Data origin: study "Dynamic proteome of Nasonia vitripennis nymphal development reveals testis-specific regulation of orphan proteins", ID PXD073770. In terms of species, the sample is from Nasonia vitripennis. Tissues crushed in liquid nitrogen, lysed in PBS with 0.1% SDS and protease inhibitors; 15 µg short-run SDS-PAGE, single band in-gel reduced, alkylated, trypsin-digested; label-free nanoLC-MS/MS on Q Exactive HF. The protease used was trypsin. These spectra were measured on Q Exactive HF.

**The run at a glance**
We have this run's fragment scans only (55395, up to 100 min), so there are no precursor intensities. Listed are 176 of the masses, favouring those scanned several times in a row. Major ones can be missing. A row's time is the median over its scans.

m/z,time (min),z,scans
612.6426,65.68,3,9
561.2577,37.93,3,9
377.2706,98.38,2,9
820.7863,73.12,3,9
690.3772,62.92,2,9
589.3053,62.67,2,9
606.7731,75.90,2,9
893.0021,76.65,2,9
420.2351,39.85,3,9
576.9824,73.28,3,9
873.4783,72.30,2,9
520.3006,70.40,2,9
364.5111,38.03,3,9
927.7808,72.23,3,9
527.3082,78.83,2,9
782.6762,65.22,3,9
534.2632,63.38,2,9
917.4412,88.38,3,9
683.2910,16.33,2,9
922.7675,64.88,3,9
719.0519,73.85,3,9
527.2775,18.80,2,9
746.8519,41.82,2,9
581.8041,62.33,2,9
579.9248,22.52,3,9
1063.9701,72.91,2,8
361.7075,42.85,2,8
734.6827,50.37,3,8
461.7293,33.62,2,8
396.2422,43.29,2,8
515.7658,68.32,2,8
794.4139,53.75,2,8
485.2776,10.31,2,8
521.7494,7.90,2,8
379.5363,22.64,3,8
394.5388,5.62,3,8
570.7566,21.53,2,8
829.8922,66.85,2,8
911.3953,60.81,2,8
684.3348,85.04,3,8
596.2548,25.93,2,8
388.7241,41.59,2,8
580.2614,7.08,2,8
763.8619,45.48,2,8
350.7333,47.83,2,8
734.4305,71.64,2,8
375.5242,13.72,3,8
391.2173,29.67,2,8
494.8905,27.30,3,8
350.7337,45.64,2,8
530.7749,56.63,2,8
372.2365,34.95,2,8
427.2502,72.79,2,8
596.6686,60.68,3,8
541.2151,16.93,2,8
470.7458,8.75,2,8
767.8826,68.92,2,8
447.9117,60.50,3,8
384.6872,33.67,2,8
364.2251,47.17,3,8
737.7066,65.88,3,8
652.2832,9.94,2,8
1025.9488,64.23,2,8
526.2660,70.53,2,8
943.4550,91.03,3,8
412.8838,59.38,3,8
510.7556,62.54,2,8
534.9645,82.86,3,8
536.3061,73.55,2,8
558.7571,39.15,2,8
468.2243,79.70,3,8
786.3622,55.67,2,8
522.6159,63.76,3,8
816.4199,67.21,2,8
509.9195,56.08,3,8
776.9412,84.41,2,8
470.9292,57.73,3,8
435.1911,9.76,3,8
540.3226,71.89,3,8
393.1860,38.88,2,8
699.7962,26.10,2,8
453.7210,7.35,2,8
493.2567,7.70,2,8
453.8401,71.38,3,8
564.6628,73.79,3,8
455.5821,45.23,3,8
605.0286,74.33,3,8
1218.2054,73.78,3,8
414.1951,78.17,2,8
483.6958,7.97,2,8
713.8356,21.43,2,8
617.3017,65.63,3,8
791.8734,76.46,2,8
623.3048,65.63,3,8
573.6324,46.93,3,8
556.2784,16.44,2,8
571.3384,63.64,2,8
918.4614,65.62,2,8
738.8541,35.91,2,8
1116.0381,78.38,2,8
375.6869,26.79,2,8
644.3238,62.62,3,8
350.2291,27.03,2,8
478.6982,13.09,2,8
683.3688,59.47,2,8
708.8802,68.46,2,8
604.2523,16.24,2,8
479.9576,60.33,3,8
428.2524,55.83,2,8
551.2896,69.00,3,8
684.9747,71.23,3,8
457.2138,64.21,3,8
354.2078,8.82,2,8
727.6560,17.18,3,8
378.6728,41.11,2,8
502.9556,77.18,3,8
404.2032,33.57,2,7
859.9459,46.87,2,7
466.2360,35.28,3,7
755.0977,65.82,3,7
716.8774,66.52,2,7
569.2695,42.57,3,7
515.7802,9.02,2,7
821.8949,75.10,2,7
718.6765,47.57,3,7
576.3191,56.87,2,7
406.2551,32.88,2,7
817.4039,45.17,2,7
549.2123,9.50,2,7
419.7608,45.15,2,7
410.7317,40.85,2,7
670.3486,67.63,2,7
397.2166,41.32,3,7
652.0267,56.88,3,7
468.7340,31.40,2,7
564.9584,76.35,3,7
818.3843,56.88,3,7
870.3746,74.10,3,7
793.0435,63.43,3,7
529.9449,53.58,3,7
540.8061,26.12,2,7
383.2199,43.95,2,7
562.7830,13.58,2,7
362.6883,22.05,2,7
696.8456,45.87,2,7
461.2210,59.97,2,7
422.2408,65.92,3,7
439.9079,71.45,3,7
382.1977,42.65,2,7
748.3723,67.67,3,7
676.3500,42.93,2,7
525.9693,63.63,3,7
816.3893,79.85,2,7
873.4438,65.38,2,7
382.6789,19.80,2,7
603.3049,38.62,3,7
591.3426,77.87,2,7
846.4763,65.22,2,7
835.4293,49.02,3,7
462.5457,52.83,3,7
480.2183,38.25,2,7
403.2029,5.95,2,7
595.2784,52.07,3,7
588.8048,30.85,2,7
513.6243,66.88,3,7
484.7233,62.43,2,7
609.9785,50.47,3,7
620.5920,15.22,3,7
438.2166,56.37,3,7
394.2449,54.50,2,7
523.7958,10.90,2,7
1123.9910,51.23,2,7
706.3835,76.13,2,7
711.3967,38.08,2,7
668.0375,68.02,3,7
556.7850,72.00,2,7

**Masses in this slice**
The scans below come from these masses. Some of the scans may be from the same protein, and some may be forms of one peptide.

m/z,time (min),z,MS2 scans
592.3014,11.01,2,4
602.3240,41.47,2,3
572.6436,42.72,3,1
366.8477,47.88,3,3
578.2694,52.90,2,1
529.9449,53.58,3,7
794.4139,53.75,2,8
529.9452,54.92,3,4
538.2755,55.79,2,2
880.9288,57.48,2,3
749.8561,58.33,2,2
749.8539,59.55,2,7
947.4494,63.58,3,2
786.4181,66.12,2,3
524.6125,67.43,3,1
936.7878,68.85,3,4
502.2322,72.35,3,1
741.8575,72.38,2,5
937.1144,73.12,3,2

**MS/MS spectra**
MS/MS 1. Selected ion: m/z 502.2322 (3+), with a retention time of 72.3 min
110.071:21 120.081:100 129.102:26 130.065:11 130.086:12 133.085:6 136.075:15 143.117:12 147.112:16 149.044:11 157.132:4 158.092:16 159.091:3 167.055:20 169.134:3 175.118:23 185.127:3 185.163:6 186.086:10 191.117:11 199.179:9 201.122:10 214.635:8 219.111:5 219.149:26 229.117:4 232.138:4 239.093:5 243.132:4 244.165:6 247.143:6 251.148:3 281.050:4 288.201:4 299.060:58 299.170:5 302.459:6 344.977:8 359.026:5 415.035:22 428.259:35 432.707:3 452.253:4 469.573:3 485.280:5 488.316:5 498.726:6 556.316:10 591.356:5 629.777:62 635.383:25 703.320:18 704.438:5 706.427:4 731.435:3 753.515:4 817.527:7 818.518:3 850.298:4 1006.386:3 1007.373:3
Fragment annotation:
  120.081 immonium F
  158.092 y1-NH3
  175.118 y1
  214.635 y4^2
  219.149 a2
  232.138 y2
  247.143 b2
  428.259 y4
  498.726 y10^2
  556.316 y6
  629.777 y12^2
  703.320 y13^2
  1006.386 b9
Proposed peptide: VFFDMTADGAPVGR plus a sodium ion in place of a proton (+21.982 Da), site not determined 90%
Source protein: Peptidyl-prolyl cis-trans isomerase (100114083, K7IM71)

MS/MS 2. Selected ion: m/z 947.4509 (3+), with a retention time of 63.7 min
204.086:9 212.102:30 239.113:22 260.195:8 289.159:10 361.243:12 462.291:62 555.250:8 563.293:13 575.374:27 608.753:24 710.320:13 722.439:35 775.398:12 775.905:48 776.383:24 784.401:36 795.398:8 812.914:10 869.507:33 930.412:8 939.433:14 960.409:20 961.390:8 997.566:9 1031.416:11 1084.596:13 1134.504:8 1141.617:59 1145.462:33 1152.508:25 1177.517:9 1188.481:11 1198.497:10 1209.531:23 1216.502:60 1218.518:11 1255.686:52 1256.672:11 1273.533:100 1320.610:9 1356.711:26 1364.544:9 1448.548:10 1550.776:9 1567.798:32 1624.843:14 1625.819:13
Fragment annotation:
  212.102 int(PN)
  239.113 b2
  260.195 y2
  361.243 y3
  462.291 y4
  563.293 b6
  575.374 y5
  608.753 b12^2
  710.320 b7
  722.439 y6
  775.398 y14-H2O^2
  784.401 y14^2
  812.914 y15^2
  869.507 y7
  997.566 y8
  1031.416 b10
  1084.596 y9
  1141.617 y10
  1145.462 b11
  1152.508 b12-CH4SO
  1198.497 b12-H2O
  1209.531 b13-CH4SO
  1216.502 b12
  1273.533 b13
  1356.711 y12
  1550.776 y14-NH3
  1567.798 y14
  1624.843 y15
Proposed peptide: HTGPGIM[+15.9949]SM[+31.9898]ANAGPNTNGSQFFITTIK 85%
Source protein: Peptidyl-prolyl cis-trans isomerase (100114083, K7IM71)

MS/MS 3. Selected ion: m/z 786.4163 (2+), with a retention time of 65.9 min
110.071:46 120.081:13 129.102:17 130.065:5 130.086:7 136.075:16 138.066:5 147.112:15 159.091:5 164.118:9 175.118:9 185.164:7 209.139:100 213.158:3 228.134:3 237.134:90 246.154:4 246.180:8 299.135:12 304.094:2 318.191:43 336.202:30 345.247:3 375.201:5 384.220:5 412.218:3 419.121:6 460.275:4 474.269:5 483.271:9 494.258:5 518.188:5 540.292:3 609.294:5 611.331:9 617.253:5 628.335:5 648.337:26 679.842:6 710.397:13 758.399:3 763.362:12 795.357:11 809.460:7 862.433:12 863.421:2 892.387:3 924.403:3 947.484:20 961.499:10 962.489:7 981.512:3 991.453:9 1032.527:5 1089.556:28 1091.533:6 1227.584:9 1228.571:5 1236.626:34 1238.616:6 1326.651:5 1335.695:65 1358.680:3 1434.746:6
Fragment annotation:
  110.071 immonium H
  120.081 immonium F
  129.102 y1-H2O
  130.086 y1-NH3
  147.112 y1
  209.139 a2
  228.134 int(GAV)
  237.134 b2
  246.180 y2
  304.094 int(DGM)
  318.191 b3-H2O
  336.202 b3
  345.247 y3
  375.201 int(VFGA)
  419.121 int(DGMD)
  460.275 y4
  483.271 b4
  540.292 b5
  611.331 b6
  648.337 y6
  710.397 b7
  763.362 y7
  809.460 b8
  862.433 y8
  961.499 y9
  981.512 b10
  1032.527 y10
  1089.556 y11
  1227.584 b12
  1236.626 y12
  1326.651 b13
  1335.695 y13
  1434.746 y14
Proposed peptide: HVVFGAVVDGMDVVK 99%
Source protein: Peptidyl-prolyl cis-trans isomerase (100114083, K7IM71)

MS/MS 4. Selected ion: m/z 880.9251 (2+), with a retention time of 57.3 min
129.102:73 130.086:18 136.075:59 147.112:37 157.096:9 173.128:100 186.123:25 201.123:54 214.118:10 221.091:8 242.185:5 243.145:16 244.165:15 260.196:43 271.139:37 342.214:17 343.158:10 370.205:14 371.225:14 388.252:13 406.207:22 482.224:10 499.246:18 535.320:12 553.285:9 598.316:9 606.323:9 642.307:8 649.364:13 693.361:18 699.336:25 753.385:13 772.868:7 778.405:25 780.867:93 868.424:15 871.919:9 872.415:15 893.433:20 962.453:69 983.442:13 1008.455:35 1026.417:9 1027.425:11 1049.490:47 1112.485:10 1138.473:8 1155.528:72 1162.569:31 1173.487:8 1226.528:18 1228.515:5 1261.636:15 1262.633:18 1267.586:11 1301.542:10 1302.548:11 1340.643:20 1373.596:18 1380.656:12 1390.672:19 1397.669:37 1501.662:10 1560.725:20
Fragment annotation:
  129.102 y1-H2O
  130.086 y1-NH3
  136.075 immonium Y
  147.112 y1
  173.128 a2
  186.123 int(GK)
  201.123 b2
  221.091 int(YG)
  242.185 y2-H2O
  243.145 int(GGK)
  260.196 y2
  371.225 y3-NH3
  388.252 y3
  406.207 int(YGGK)
  535.320 y4
  606.323 b6
  649.364 y5
  699.336 y12^2
  753.385 b7
  778.405 y6
  780.867 y13^2
  868.424 b8
  871.919 p-H2O^2
  872.415 p-NH3^2
  893.433 y7
  983.442 b9
  1008.455 y8
  1112.485 b10
  1155.528 y9
  1226.528 b11
  1340.643 y11
  1373.596 b12
  1397.669 y12
  1501.662 b13
  1560.725 y13
Proposed peptide: SIYGGKFDDENFQLK 99%
Source protein: Peptidyl-prolyl cis-trans isomerase (100114083, K7IM71)
Likely co-fragmented peptide: GVNVEVLSPGDGQTYPK, charge 2, m/z 880.45; its peaks: b2 157.096, y2 244.165, b3 271.139, b4 370.205, b5 499.246, b6 598.316, y9 962.453, y10 1049.490, y11 1162.569, y12 1261.636, y13 1390.672

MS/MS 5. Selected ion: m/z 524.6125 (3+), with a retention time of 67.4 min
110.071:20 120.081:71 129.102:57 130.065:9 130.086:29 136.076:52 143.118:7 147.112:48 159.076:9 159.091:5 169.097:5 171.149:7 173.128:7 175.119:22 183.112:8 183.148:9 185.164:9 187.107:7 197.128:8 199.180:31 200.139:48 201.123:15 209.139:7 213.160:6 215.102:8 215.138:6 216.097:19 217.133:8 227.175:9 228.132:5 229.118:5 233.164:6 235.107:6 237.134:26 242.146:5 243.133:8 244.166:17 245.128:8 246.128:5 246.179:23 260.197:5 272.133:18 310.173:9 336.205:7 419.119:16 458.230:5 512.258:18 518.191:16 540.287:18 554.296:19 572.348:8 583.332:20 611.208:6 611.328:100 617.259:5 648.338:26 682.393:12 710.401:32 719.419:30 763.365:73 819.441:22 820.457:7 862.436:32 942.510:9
The same neutral mass as scan 3, in a different charge state, but 2 min later. Shared peaks include that scan's b5, b6, b7, y1, y2, y6, y7 and y8.
Fragment annotation:
  110.071 immonium H
  120.081 immonium F
  129.102 y1-H2O
  130.086 y1-NH3
  147.112 y1
  173.128 y3^2
  187.107 int(VD-CO)
  209.139 a2
  215.102 int(VD)
  228.132 int(GAV)
  237.134 b2
  246.179 y2
  336.205 b3
  419.119 int(DGMD)
  540.287 b5
  583.332 a6
  611.328 b6
  648.338 y6
  710.401 b7
  763.365 y7
  862.436 y8
Proposed peptide: HVVFGAVVDGMDVVK 99%
Source protein: Peptidyl-prolyl cis-trans isomerase (100114083, K7IM71)

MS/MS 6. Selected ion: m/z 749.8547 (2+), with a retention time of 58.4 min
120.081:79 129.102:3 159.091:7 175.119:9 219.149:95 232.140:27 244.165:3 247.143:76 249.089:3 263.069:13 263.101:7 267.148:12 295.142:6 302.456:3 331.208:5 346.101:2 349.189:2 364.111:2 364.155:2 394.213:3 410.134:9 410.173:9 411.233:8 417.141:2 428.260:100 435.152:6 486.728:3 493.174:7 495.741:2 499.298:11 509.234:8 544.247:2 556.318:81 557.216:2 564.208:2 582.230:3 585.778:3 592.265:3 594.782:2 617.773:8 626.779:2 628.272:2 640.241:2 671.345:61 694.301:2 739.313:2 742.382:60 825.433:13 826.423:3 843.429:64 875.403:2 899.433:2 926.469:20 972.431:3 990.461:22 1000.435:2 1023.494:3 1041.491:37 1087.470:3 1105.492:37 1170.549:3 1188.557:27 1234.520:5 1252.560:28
Compared with scan 1, this peptide measures about 5.98 Da lighter. Recurring here: scan 1's b2, y1, y2, y4 and y6. Shifted by that mass, divided by the ion's charge: that scan's y10^2 to 495.741, y12^2 to 626.779.
Fragment annotation:
  120.081 immonium F
  175.119 y1
  219.149 a2
  232.140 y2
  247.143 b2
  249.089 int(M[+15.9949]T)
  263.069 int(DM[+15.9949])
  263.101 int(FD)
  267.148 int(FF-CO)
  295.142 int(FF)
  331.208 y3
  394.213 b3
  410.134 int(FDM[+15.9949])
  411.233 y4-NH3
  428.260 y4
  435.152 int(DM[+15.9949]TA)
  486.728 y10-H2O^2
  495.741 y10^2
  499.298 y5
  509.234 b4
  544.247 y11-H2O^2
  556.318 y6
  594.782 y12-CH4SO^2
  617.773 y12-H2O^2
  626.779 y12^2
  671.345 y7
  739.313 b6-H2O
  742.382 y8
  843.429 y9
  926.469 y10-CH4SO
  990.461 y10
  1041.491 y11-CH4SO
  1087.470 y11-H2O
  1105.492 y11
  1188.557 y12-CH4SO
  1252.560 y12
Proposed peptide: VFFDM[+15.9949]TADGAPVGR 99%
Source protein: Peptidyl-prolyl cis-trans isomerase (100114083, K7IM71)

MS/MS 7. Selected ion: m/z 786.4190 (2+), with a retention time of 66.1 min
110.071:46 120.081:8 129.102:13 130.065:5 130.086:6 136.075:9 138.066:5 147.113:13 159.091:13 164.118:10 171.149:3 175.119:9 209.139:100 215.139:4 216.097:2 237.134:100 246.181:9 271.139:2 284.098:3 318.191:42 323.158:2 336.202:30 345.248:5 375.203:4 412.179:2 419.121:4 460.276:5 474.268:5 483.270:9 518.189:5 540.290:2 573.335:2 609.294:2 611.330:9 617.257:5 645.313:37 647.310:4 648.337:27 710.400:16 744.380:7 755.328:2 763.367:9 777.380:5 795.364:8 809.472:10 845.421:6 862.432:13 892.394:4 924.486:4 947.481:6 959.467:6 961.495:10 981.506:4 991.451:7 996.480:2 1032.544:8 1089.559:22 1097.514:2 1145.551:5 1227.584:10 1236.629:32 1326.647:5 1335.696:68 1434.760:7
The same precursor as scan 3 and at about the same time. Shared peaks include scan 3's y7, y8, y9, y10, y11, y12, y13 and y14.
Fragment annotation:
  110.071 immonium H
  120.081 immonium F
  129.102 y1-H2O
  130.086 y1-NH3
  147.113 y1
  209.139 a2
  237.134 b2
  246.181 y2
  318.191 b3-H2O
  336.202 b3
  345.248 y3
  375.203 int(VFGA)
  419.121 int(DGMD)
  460.276 y4
  483.270 b4
  540.290 b5
  611.330 b6
  648.337 y6
  710.400 b7
  763.367 y7
  809.472 b8
  862.432 y8
  924.486 b9
  961.495 y9
  981.506 b10
  1032.544 y10
  1089.559 y11
  1227.584 b12
  1236.629 y12
  1326.647 b13
  1335.696 y13
  1434.760 y14
Proposed peptide: HVVFGAVVDGMDVVK 99%
Source protein: Peptidyl-prolyl cis-trans isomerase (100114083, K7IM71)

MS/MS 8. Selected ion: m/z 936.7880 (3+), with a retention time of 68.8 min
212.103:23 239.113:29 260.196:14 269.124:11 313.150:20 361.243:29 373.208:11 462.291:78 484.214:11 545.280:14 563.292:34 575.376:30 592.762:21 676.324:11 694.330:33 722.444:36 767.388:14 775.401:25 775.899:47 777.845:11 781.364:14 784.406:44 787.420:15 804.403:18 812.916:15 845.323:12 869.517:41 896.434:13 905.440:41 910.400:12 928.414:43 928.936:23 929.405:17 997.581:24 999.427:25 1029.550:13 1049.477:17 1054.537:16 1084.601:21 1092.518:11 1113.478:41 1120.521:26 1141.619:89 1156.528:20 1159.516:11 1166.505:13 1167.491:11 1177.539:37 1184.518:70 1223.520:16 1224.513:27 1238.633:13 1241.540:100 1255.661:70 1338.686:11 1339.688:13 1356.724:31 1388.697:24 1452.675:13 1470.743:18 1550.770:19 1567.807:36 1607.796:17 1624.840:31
Against scan 2, this peptide measures about 31.99 Da lighter. Recurring here: scan 2's y8, y9, y10, y12, y14, y14^2, y15 and y15^2. Shifted by that mass, divided by the ion's charge: that scan's b10 to 999.427, b11 to 1113.478, b12 to 1184.518, b12^2 to 592.762, b13 to 1241.540.
Fragment annotation:
  212.103 int(PN)
  239.113 b2
  260.196 y2
  269.124 int(GPN)
  313.150 int(PNT)
  361.243 y3
  462.291 y4
  484.214 int(PNTNG)
  545.280 b6-H2O
  563.292 b6
  575.376 y5
  592.762 b12^2
  676.324 b7-H2O
  694.330 b7
  722.444 y6
  775.401 y14-H2O^2
  775.899 y14-NH3^2
  781.364 b8
  784.406 y14^2
  804.403 y15-NH3^2
  812.916 y15^2
  869.517 y7
  910.400 b9-H2O
  997.581 y8
  999.427 b10
  1049.477 b11-CH4SO
  1084.601 y9
  1113.478 b11
  1120.521 b12-CH4SO
  1141.619 y10
  1156.528 a12
  1166.505 b12-H2O
  1167.491 b12-NH3
  1177.539 b13-CH4SO
  1184.518 b12
  1223.520 b13-H2O
  1224.513 b13-NH3
  1238.633 y11-NH3
  1241.540 b13
  1255.661 y11
  1338.686 y12-H2O
  1339.688 y12-NH3
  1356.724 y12
  1470.743 y13
  1550.770 y14-NH3
  1567.807 y14
  1607.796 y15-NH3
  1624.840 y15
Proposed peptide: HTGPGIMSM[+15.9949]ANAGPNTNGSQFFITTIK 99%
Source protein: Peptidyl-prolyl cis-trans isomerase (100114083, K7IM71)

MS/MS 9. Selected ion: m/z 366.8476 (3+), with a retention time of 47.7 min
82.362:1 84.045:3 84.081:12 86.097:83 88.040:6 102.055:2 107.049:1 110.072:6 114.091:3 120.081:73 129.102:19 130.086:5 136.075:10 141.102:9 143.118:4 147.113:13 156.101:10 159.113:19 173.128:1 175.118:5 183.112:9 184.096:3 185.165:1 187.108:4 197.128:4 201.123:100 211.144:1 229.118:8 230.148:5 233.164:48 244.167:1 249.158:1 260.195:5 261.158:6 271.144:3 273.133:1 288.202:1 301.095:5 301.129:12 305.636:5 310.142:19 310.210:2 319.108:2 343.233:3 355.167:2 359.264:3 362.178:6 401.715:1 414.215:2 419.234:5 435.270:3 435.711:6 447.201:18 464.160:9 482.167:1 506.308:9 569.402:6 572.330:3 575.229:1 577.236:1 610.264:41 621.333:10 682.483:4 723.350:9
Fragment annotation:
  84.045 immonium E-H2O
  84.081 immonium K-NH3
  86.097 immonium L/I
  102.055 immonium E
  129.102 y1-H2O
  130.086 y1-NH3
  136.075 immonium Y
  147.113 y1
  261.158 y2
  447.201 b3
  610.264 b4
Proposed peptide: WIM[+15.9949]YVENK 85%
Source protein: RB1-inducible coiled-coil protein 1 (A0A7M7QCN0)

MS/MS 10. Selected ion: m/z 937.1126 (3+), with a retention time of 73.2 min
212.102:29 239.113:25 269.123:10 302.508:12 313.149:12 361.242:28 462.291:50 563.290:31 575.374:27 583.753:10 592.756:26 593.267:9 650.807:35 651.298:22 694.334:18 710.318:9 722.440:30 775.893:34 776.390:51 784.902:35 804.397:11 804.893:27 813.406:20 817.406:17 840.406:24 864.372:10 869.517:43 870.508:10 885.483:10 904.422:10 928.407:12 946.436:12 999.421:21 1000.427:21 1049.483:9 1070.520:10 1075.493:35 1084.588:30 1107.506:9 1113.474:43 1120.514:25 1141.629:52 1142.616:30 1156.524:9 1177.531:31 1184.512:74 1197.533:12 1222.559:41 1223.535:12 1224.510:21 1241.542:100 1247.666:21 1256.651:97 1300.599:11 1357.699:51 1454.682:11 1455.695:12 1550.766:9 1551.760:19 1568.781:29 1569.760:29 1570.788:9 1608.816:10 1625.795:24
Relative to scan 8, this peptide measures about 0.97 Da heavier. The peaks in common include that scan's b13, y3, y4, y5, y6, y7, y9 and y10. Shifted by that mass, divided by the ion's charge: that scan's y11 to 1256.651, y12 to 1357.699, y14 to 1568.781, y14^2 to 784.902, y15 to 1625.795.
Fragment annotation:
  212.102 int(PN)
  239.113 b2
  269.123 int(GPN)
  313.149 int(PNT)
  361.242 y3
  462.291 y4
  563.290 b6
  575.374 y5
  583.753 b12-H2O^2
  592.756 b12^2
  694.334 b7
  722.440 y6
  775.893 y14-H2O^2
  776.390 y14-NH3^2
  784.902 y14^2
  804.397 y15-H2O^2
  804.893 y15-NH3^2
  813.406 y15^2
  840.406 y16-NH3^2
  869.517 y7
  928.407 b9
  999.421 b10
  1000.427 b10+i
  1049.483 y20-H2O^2
  1084.588 y9
  1113.474 b11
  1120.514 b12-CH4SO
  1141.629 y10
  1156.524 a12
  1177.531 b13-CH4SO
  1184.512 b12
  1223.535 b13-H2O
  1224.510 b13-NH3
  1241.542 b13
  1256.651 y11
  1357.699 y12
  1454.682 y13-NH3
  1455.695 y13-NH3+i
  1550.766 y14-H2O
  1551.760 y14-NH3
  1568.781 y14
  1608.816 y15-NH3
  1625.795 y15
Proposed peptide: HTGPGIMSM[+15.9949]ANAGPNTN[+0.9840]GSQFFITTIK 70%; or HTGPGIM[+15.9949]SMANAGPNTN[+0.9840]GSQFFITTIK 30%
Source protein: Peptidyl-prolyl cis-trans isomerase (100114083, K7IM71)

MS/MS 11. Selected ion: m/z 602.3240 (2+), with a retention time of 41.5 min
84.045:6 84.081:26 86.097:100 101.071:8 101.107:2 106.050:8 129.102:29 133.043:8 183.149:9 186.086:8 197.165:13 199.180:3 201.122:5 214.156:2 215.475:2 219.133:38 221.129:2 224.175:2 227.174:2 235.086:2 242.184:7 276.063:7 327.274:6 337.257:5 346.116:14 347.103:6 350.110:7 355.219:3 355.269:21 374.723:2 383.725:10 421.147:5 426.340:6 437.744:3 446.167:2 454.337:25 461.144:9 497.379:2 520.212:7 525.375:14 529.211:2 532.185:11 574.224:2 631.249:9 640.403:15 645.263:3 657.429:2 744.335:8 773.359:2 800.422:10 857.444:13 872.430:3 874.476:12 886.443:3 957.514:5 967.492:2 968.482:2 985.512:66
Fragment annotation:
  84.045 immonium Q-NH3
  84.081 immonium K-NH3
  86.097 immonium L/I
  101.071 immonium Q
  101.107 a1
  106.050 y1
  133.043 immonium C(cam)
  186.086 int(GQ)
  199.180 int(II-CO)
  201.122 y2-H2O
  219.133 y2
  224.175 b2-H2O
  227.174 int(II)
  242.184 b2
  276.063 int(DC[+57.0215])
  327.274 a3
  337.257 b3-H2O
  346.116 int(C[+57.0215]GQ)
  347.103 int(ADC[+57.0215])
  355.269 b3
  426.340 a4
  446.167 int(VADC[+57.0215])
  454.337 b4
  461.144 int(DC[+57.0215]GQ)
  497.379 a5
  525.375 b5
  640.403 b6
  857.444 b8
  957.514 a9
  967.492 b9-H2O
  968.482 b9-NH3
  985.512 b9
Proposed peptide: KIIVADC[+57.0215]GQLS 99%
Source protein: Peptidyl-prolyl cis-trans isomerase (100114083, K7IM71)

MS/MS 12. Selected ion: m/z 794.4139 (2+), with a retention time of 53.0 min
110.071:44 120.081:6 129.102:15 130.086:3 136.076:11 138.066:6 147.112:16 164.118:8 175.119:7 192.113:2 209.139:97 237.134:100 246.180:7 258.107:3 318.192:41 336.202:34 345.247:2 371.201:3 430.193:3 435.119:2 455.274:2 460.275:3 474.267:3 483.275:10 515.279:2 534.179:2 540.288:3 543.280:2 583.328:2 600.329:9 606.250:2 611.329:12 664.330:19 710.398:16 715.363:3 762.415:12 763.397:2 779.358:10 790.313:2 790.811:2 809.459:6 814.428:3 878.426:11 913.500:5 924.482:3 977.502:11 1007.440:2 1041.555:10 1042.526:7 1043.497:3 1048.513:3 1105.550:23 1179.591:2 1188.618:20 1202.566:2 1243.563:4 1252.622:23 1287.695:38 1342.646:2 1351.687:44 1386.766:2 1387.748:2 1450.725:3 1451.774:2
Compared with scan 7, the neutral mass is about 15.99 Da heavier. Shared peaks include that scan's b6, b7, b8, b9, y1, y2, y3 and y4. Moved by the same mass: that scan's b12 to 1243.563, b13 to 1342.646, y6 to 664.330, y7 to 779.358, y8 to 878.426.
Fragment annotation:
  110.071 immonium H
  120.081 immonium F
  129.102 y1-H2O
  130.086 y1-NH3
  147.112 y1
  209.139 a2
  237.134 b2
  246.180 y2
  318.192 b3-H2O
  336.202 b3
  345.247 y3
  435.119 int(DGM[+15.9949]D)
  455.274 a4
  460.275 y4
  483.275 b4
  540.288 b5
  600.329 y6-CH4SO
  611.329 b6
  664.330 y6
  710.398 b7
  715.363 y7-CH4SO
  762.415 p-CH4SO^2
  779.358 y7
  809.459 b8
  814.428 y8-CH4SO
  878.426 y8
  913.500 y9-CH4SO
  924.482 b9
  977.502 y9
  1041.555 y11-CH4SO
  1105.550 y11
  1188.618 y12-CH4SO
  1243.563 b12
  1252.622 y12
  1287.695 y13-CH4SO
  1342.646 b13
  1351.687 y13
  1386.766 y14-CH4SO
Proposed peptide: HVVFGAVVDGM[+15.9949]DVVK 99%
Source protein: Peptidyl-prolyl cis-trans isomerase (100114083, K7IM71)

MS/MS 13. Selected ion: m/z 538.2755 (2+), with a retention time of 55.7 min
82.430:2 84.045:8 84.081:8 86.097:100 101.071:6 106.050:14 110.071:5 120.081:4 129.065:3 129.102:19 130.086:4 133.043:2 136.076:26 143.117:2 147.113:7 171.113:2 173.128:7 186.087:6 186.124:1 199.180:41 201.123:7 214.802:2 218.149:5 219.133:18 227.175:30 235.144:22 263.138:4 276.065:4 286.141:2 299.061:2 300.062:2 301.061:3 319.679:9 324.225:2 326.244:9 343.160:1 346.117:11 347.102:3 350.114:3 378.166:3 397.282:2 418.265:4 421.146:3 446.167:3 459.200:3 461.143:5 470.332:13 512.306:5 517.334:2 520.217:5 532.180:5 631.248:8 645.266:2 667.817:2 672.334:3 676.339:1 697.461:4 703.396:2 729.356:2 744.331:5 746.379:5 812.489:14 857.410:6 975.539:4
Against scan 11, this peptide measures about 128.10 Da lighter. Shared peaks include that scan's y1 and y2. Moved by the same mass: that scan's b3 to 227.175 (b2 here), b4 to 326.244 (b3 here), b5 to 397.282 (b4 here), b6 to 512.306 (b5 here), b8 to 729.356 (b7 here).
Fragment annotation:
  84.045 immonium Q-NH3
  86.097 immonium L/I
  101.071 immonium Q
  106.050 y1
  133.043 immonium C(cam)
  143.117 int(VA-CO)
  171.113 int(VA)
  186.087 int(GQ)
  199.180 a2
  201.123 y2-H2O
  219.133 y2
  227.175 b2
  276.065 int(DC[+57.0215])
  286.141 int(VAD)
  326.244 b3
  346.117 int(C[+57.0215]GQ)
  347.102 int(ADC[+57.0215])
  397.282 b4
  446.167 int(VADC[+57.0215])
  459.200 int(C[+57.0215]GQL)
  461.143 int(DC[+57.0215]GQ)
  512.306 b5
  672.334 b6
  729.356 b7
  857.410 b8
Proposed peptide: IIVADC[+57.0215]GQLS 99%
Source protein: Peptidyl-prolyl cis-trans isomerase (100114083, K7IM71)

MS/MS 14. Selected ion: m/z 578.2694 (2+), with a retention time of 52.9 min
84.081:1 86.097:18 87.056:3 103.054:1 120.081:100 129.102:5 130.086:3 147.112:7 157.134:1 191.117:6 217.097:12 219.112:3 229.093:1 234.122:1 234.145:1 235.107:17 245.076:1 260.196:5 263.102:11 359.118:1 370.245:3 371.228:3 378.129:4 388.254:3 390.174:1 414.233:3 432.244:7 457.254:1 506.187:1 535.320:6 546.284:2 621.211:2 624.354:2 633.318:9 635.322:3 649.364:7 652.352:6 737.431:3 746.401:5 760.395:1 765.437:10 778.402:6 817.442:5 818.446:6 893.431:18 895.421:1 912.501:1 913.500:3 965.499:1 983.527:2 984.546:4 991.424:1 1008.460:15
Compared with scan 4, this peptide measures about 605.31 Da lighter. The peaks in common include scan 4's y1, y2, y3, y4, y5, y6, y7 and y8. Moved by the same mass: that scan's b9 to 378.129 (b3 here), b11 to 621.211 (b5 here).
Fragment annotation:
  84.081 immonium K-NH3
  86.097 immonium L/I
  87.056 immonium N
  120.081 immonium F
  129.102 y1-H2O
  130.086 y1-NH3
  147.112 y1
  235.107 a2
  245.076 int(DE)
  260.196 y2
  263.102 b2
  359.118 int(DEN)
  370.245 y3-H2O
  371.228 y3-NH3
  378.129 b3
  388.254 y3
  390.174 int(NFQ)
  506.187 int(DENF)
  535.320 y4
  621.211 b5
  649.364 y5
  760.395 y6-H2O
  778.402 y6
  893.431 y7
  1008.460 y8
Proposed peptide: FDDENFQLK 99%
Source protein: Peptidyl-prolyl cis-trans isomerase (100114083, K7IM71)
Likely co-fragmented peptide: NNARPVIFALSNPTSK, charge 3, m/z 576.98; its peaks: b2 229.093, y2 234.145, y4 432.244, y5 546.284, y6 633.318, b6 652.352, y7 746.401, b7 765.437, y8 817.442, b8 912.501

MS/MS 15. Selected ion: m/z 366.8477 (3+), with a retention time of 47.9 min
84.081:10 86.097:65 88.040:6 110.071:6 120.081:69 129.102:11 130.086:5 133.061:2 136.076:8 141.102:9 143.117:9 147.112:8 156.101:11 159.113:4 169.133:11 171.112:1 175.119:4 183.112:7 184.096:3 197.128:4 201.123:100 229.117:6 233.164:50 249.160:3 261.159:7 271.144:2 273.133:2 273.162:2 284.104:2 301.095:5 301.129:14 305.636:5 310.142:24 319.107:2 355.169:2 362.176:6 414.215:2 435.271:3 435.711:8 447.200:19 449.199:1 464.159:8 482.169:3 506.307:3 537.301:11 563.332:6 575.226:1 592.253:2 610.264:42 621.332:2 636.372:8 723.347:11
The same precursor as scan 9 and at about the same time. The peaks in common include that scan's b3, b4, y1 and y2.
Fragment annotation:
  84.081 immonium K-NH3
  86.097 immonium L/I
  129.102 y1-H2O
  130.086 y1-NH3
  136.076 immonium Y
  147.112 y1
  261.159 y2
  447.200 b3
  592.253 b4-H2O
  610.264 b4
Proposed peptide: WIM[+15.9949]YVENK 50%
Source protein: RB1-inducible coiled-coil protein 1 (A0A7M7QCN0), if the peptide is right

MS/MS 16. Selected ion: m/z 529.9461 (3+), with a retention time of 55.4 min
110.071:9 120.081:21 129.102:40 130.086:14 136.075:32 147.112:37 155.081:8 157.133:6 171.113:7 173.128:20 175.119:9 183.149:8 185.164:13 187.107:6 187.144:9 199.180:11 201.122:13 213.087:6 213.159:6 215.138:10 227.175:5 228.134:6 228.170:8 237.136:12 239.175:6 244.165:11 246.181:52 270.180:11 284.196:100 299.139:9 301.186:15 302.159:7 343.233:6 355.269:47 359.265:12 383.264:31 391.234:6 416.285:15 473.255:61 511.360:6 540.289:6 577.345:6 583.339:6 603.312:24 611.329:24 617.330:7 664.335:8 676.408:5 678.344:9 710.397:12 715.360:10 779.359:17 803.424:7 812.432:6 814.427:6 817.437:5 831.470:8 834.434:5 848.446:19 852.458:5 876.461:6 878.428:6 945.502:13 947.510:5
Same neutral mass as scan 12, at another charge, but 2 min later. Shared peaks include scan 12's b5, b6, b7, y1, y2, y6, y7 and y8.
Fragment annotation:
  110.071 immonium H
  120.081 immonium F
  129.102 y1-H2O
  130.086 y1-NH3
  147.112 y1
  173.128 y3^2
  228.134 int(GAV)
  228.170 y2-H2O
  237.136 b2
  246.181 y2
  270.180 int(AVV)
  540.289 b5
  611.329 b6
  664.335 y6
  710.397 b7
  715.360 y7-CH4SO
  779.359 y7
  814.427 y8-CH4SO
  878.428 y8
Proposed peptide: HVVFGAVVDGM[+15.9949]DVVK 99%
Source protein: Peptidyl-prolyl cis-trans isomerase (100114083, K7IM71)

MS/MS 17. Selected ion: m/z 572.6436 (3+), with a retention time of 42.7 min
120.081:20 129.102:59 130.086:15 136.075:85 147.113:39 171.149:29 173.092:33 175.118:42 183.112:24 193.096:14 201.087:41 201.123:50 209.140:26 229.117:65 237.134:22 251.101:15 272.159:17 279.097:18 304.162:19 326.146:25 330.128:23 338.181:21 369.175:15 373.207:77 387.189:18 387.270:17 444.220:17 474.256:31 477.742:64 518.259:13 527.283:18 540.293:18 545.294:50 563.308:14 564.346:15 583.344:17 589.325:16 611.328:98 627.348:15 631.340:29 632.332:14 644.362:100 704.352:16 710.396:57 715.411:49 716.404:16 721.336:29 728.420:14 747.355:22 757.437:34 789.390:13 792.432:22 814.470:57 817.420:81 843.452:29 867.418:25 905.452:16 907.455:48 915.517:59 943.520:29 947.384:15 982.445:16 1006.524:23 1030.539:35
Compared with scan 16, the neutral mass is about 128.09 Da heavier. Shared peaks include scan 16's b2, b5, b6, b7 and y1. Shifted by that mass: that scan's y6 to 792.432 (y7 here), y7 to 907.455 (y8 here), y8 to 1006.524 (y9 here).
Fragment annotation:
  120.081 immonium F
  129.102 y1-H2O
  130.086 y1-NH3
  147.113 y1
  209.140 a2
  237.134 b2
  540.293 b5
  611.328 b6
  710.396 b7
  792.432 y7
  843.452 y8-CH4SO
  907.455 y8
  1006.524 y9
Proposed peptide: HVVFGAVVDGM[+15.9949]DVVKK 90%
Source protein: Peptidyl-prolyl cis-trans isomerase (100114083, K7IM71)
Likely co-fragmented peptide: LDTGLVATPEK, charge 2, m/z 572.32; its peaks: b2 229.117, y3 373.207, b4 387.189, y4 474.256, y5 545.294, y6 644.362, y8 814.470, y9 915.517, y10 1030.539

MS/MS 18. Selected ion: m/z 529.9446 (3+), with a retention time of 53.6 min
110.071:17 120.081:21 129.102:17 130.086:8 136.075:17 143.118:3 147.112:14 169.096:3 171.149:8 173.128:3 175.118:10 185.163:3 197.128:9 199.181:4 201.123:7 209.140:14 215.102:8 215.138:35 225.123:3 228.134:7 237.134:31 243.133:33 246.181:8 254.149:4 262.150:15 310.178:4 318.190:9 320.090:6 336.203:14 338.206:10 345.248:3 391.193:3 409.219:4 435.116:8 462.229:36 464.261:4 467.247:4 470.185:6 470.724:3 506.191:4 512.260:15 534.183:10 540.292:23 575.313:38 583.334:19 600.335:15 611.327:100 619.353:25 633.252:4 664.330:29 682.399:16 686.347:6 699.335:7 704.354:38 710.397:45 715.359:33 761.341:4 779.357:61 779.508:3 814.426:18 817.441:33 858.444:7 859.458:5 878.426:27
Same neutral mass as scan 12, at another charge. The peaks in common include scan 12's b6, b7, y1, y2, y3, y6, y7 and y8.
Fragment annotation:
  110.071 immonium H
  120.081 immonium F
  129.102 y1-H2O
  130.086 y1-NH3
  147.112 y1
  173.128 y3^2
  209.140 a2
  215.102 int(VD)
  228.134 int(GAV)
  237.134 b2
  246.181 y2
  318.190 b3-H2O
  320.090 int(DGM[+15.9949])
  336.203 b3
  345.248 y3
  435.116 int(DGM[+15.9949]D)
  540.292 b5
  583.334 a6
  600.335 y6-CH4SO
  611.327 b6
  664.330 y6
  682.399 a7
  710.397 b7
  715.359 y7-CH4SO
  761.341 y7-H2O
  779.357 y7
  814.426 y8-CH4SO
  878.426 y8
Proposed peptide: HVVFGAVVDGM[+15.9949]DVVK 99%
Source protein: Peptidyl-prolyl cis-trans isomerase (100114083, K7IM71)

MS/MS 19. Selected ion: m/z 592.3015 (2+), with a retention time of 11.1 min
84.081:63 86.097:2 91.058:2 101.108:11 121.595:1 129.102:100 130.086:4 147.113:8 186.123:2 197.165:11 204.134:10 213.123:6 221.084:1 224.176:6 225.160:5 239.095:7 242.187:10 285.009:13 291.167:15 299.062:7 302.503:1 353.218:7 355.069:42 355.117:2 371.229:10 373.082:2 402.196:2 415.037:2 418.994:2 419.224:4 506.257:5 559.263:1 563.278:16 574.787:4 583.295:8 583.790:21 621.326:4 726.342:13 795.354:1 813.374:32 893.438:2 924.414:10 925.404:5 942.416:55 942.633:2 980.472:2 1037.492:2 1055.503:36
Fragment annotation:
  84.081 immonium K-NH3
  86.097 immonium L/I
  101.108 a1
  129.102 y1-H2O
  130.086 y1-NH3
  147.113 y1
  186.123 y2-H2O
  204.134 y2
  224.176 b2-H2O
  225.160 b2-NH3
  242.187 b2
  291.167 y3
  353.218 b3-H2O
  371.229 b3
  402.196 y4-NH3
  419.224 y4
  506.257 y5
  563.278 y6
  583.295 p-H2O^2
  583.790 p-NH3^2
  621.326 b5
  726.342 y7
  813.374 y8
  893.438 b8
  924.414 y9-H2O
  942.416 y9
  980.472 b9
  1037.492 b10
  1055.503 y10
Proposed peptide: KLESYGSQSGK 99%
Source protein: Peptidyl-prolyl cis-trans isomerase (100114083, K7IM71)

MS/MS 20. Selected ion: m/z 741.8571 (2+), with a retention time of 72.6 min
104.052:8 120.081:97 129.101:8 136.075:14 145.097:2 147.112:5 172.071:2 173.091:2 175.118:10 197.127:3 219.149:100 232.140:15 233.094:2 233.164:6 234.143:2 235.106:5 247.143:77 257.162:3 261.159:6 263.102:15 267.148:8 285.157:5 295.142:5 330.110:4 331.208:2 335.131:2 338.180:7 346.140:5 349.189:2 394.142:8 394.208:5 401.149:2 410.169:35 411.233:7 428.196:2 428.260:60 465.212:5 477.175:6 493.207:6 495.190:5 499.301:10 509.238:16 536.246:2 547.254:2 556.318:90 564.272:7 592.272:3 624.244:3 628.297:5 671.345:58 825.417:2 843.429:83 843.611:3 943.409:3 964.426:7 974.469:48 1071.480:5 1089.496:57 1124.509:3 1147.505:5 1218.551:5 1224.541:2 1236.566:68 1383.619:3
Relative to scan 6, the neutral mass is about 16.00 Da lighter. Shared peaks include scan 6's y1, y2, y3, y4, y5, y6, y7 and y9. Moved by the same mass: scan 6's y10 to 974.469, y11 to 1089.496, y12 to 1236.566.
Fragment annotation:
  104.052 immonium M
  120.081 immonium F
  145.097 int(TA-CO)
  173.091 int(TA)
  175.118 y1
  197.127 int(PV)
  219.149 a2
  232.140 y2
  233.094 int(MT)
  235.106 int(FD-CO)
  247.143 b2
  263.102 int(FD)
  267.148 int(FF-CO)
  295.142 int(FF)
  331.208 y3
  394.142 int(FDM)
  394.208 b3
  410.169 int(FFD)
  411.233 y4-NH3
  428.260 y4
  495.190 int(FDMT)
  499.301 y5
  509.238 b4
  536.246 y11-H2O^2
  556.318 y6
  671.345 y7
  825.417 y9-H2O
  843.429 y9
  974.469 y10
  1071.480 y11-H2O
  1089.496 y11
  1218.551 y12-H2O
  1236.566 y12
Proposed peptide: VFFDMTADGAPVGR 99%
Source protein: Peptidyl-prolyl cis-trans isomerase (100114083, K7IM71)

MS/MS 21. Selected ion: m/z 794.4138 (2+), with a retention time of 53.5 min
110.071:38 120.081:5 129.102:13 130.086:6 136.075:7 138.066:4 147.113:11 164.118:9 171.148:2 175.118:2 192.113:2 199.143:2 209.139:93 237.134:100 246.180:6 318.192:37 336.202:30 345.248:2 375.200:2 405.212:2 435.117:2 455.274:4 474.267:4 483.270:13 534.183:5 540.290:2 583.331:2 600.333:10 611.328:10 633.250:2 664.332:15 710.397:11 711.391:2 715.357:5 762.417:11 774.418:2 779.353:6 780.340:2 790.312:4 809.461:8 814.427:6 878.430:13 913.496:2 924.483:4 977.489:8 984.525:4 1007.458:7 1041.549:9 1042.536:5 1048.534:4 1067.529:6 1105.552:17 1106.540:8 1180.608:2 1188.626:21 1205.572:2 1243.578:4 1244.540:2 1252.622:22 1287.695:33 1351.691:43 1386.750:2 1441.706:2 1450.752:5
The same precursor as scan 12 and at about the same time. Shared peaks include scan 12's y3, y6, y7, y8, y9, y11, y12 and y13.
Fragment annotation:
  110.071 immonium H
  120.081 immonium F
  129.102 y1-H2O
  130.086 y1-NH3
  147.113 y1
  171.148 int(VV-CO)
  199.143 int(VV)
  209.139 a2
  237.134 b2
  246.180 y2
  318.192 b3-H2O
  336.202 b3
  345.248 y3
  375.200 int(VFGA)
  435.117 int(DGM[+15.9949]D)
  455.274 a4
  483.270 b4
  540.290 b5
  583.331 a6
  600.333 y6-CH4SO
  611.328 b6
  664.332 y6
  710.397 b7
  715.357 y7-CH4SO
  762.417 p-CH4SO^2
  779.353 y7
  809.461 b8
  814.427 y8-CH4SO
  878.430 y8
  913.496 y9-CH4SO
  924.483 b9
  977.489 y9
  1041.549 y11-CH4SO
  1048.534 y10
  1105.552 y11
  1188.626 y12-CH4SO
  1243.578 b12
  1252.622 y12
  1287.695 y13-CH4SO
  1351.691 y13
  1386.750 y14-CH4SO
  1441.706 b14
  1450.752 y14
Proposed peptide: HVVFGAVVDGM[+15.9949]DVVK 99%
Source protein: Peptidyl-prolyl cis-trans isomerase (100114083, K7IM71)

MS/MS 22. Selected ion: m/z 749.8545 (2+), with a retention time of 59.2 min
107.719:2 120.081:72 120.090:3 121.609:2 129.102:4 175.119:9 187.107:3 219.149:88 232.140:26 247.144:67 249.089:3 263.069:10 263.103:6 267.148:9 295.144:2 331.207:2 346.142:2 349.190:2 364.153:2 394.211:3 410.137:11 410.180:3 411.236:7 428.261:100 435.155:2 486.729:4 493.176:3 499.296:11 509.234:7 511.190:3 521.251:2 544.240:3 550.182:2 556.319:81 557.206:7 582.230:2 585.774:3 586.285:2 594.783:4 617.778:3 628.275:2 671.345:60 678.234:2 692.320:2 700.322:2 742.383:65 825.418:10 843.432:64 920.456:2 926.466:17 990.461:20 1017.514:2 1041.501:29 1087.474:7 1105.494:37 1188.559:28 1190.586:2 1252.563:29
The same precursor as scan 6. Recurring here: scan 6's y5, y6, y7, y8, y9, y10, y11 and y12.
Fragment annotation:
  120.081 immonium F
  175.119 y1
  219.149 a2
  232.140 y2
  247.144 b2
  249.089 int(M[+15.9949]T)
  263.069 int(DM[+15.9949])
  263.103 int(FD)
  267.148 int(FF-CO)
  295.144 int(FF)
  331.207 y3
  394.211 b3
  410.137 int(FDM[+15.9949])
  411.236 y4-NH3
  428.261 y4
  435.155 int(DM[+15.9949]TA)
  486.729 y10-H2O^2
  499.296 y5
  509.234 b4
  544.240 y11-H2O^2
  556.319 y6
  557.206 int(FFDM[+15.9949])
  617.778 y12-H2O^2
  671.345 y7
  700.322 y13^2
  742.383 y8
  825.418 y9-H2O
  843.432 y9
  926.466 y10-CH4SO
  990.461 y10
  1041.501 y11-CH4SO
  1087.474 y11-H2O
  1105.494 y11
  1188.559 y12-CH4SO
  1252.563 y12
Proposed peptide: VFFDM[+15.9949]TADGAPVGR 99%
Source protein: Peptidyl-prolyl cis-trans isomerase (100114083, K7IM71)

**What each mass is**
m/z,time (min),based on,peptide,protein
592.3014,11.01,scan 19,KLESYGSQSGK,Peptidyl-prolyl cis-trans isomerase (K7IM71)
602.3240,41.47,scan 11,KIIVADC[+57.0215]GQLS,Peptidyl-prolyl cis-trans isomerase (K7IM71)
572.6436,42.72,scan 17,HVVFGAVVDGM[+15.9949]DVVKK,Peptidyl-prolyl cis-trans isomerase (K7IM71)
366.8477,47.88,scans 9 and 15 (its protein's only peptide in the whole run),WIM[+15.9949]YVENK,RB1-inducible coiled-coil protein 1 (A0A7M7QCN0) (rests on one peptide)
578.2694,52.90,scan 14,FDDENFQLK,Peptidyl-prolyl cis-trans isomerase (K7IM71)
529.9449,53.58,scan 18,HVVFGAVVDGM[+15.9949]DVVK,Peptidyl-prolyl cis-trans isomerase (K7IM71)
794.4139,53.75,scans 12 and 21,HVVFGAVVDGM[+15.9949]DVVK,Peptidyl-prolyl cis-trans isomerase (K7IM71)
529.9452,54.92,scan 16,HVVFGAVVDGM[+15.9949]DVVK,Peptidyl-prolyl cis-trans isomerase (K7IM71)
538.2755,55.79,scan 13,IIVADC[+57.0215]GQLS,Peptidyl-prolyl cis-trans isomerase (K7IM71)
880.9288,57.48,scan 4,SIYGGKFDDENFQLK,Peptidyl-prolyl cis-trans isomerase (K7IM71)
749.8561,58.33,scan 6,VFFDM[+15.9949]TADGAPVGR,Peptidyl-prolyl cis-trans isomerase (K7IM71)
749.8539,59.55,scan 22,VFFDM[+15.9949]TADGAPVGR,Peptidyl-prolyl cis-trans isomerase (K7IM71)
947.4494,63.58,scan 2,HTGPGIM[+15.9949]SM[+31.9898]ANAGPNTNGSQFFITTIK,Peptidyl-prolyl cis-trans isomerase (K7IM71)
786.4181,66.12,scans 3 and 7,HVVFGAVVDGMDVVK,Peptidyl-prolyl cis-trans isomerase (K7IM71)
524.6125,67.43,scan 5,HVVFGAVVDGMDVVK,Peptidyl-prolyl cis-trans isomerase (K7IM71)
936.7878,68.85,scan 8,HTGPGIMSM[+15.9949]ANAGPNTNGSQFFITTIK,Peptidyl-prolyl cis-trans isomerase (K7IM71)
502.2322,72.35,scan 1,VFFDMTADGAPVGR with a sodium ion in place of a proton (+21.982 Da) (unlocalised),Peptidyl-prolyl cis-trans isomerase (K7IM71)
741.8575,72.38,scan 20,VFFDMTADGAPVGR,Peptidyl-prolyl cis-trans isomerase (K7IM71)
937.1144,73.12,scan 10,HTGPGIMSM[+15.9949]ANAGPNTN[+0.9840]GSQFFITTIK (site uncertain),Peptidyl-prolyl cis-trans isomerase (K7IM71)

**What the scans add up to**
- Scans 1, 2, 3, 4, 5, 6, 7, 8, 10, 11, 12, 13, 14, 16, 17, 18, 19, 20, 21 and 22: 9 peptides of Peptidyl-prolyl cis-trans isomerase (100114083, K7IM71). These scans cover residues 6-19, 77-118, 126-151 and 155-165 of its 165 residues.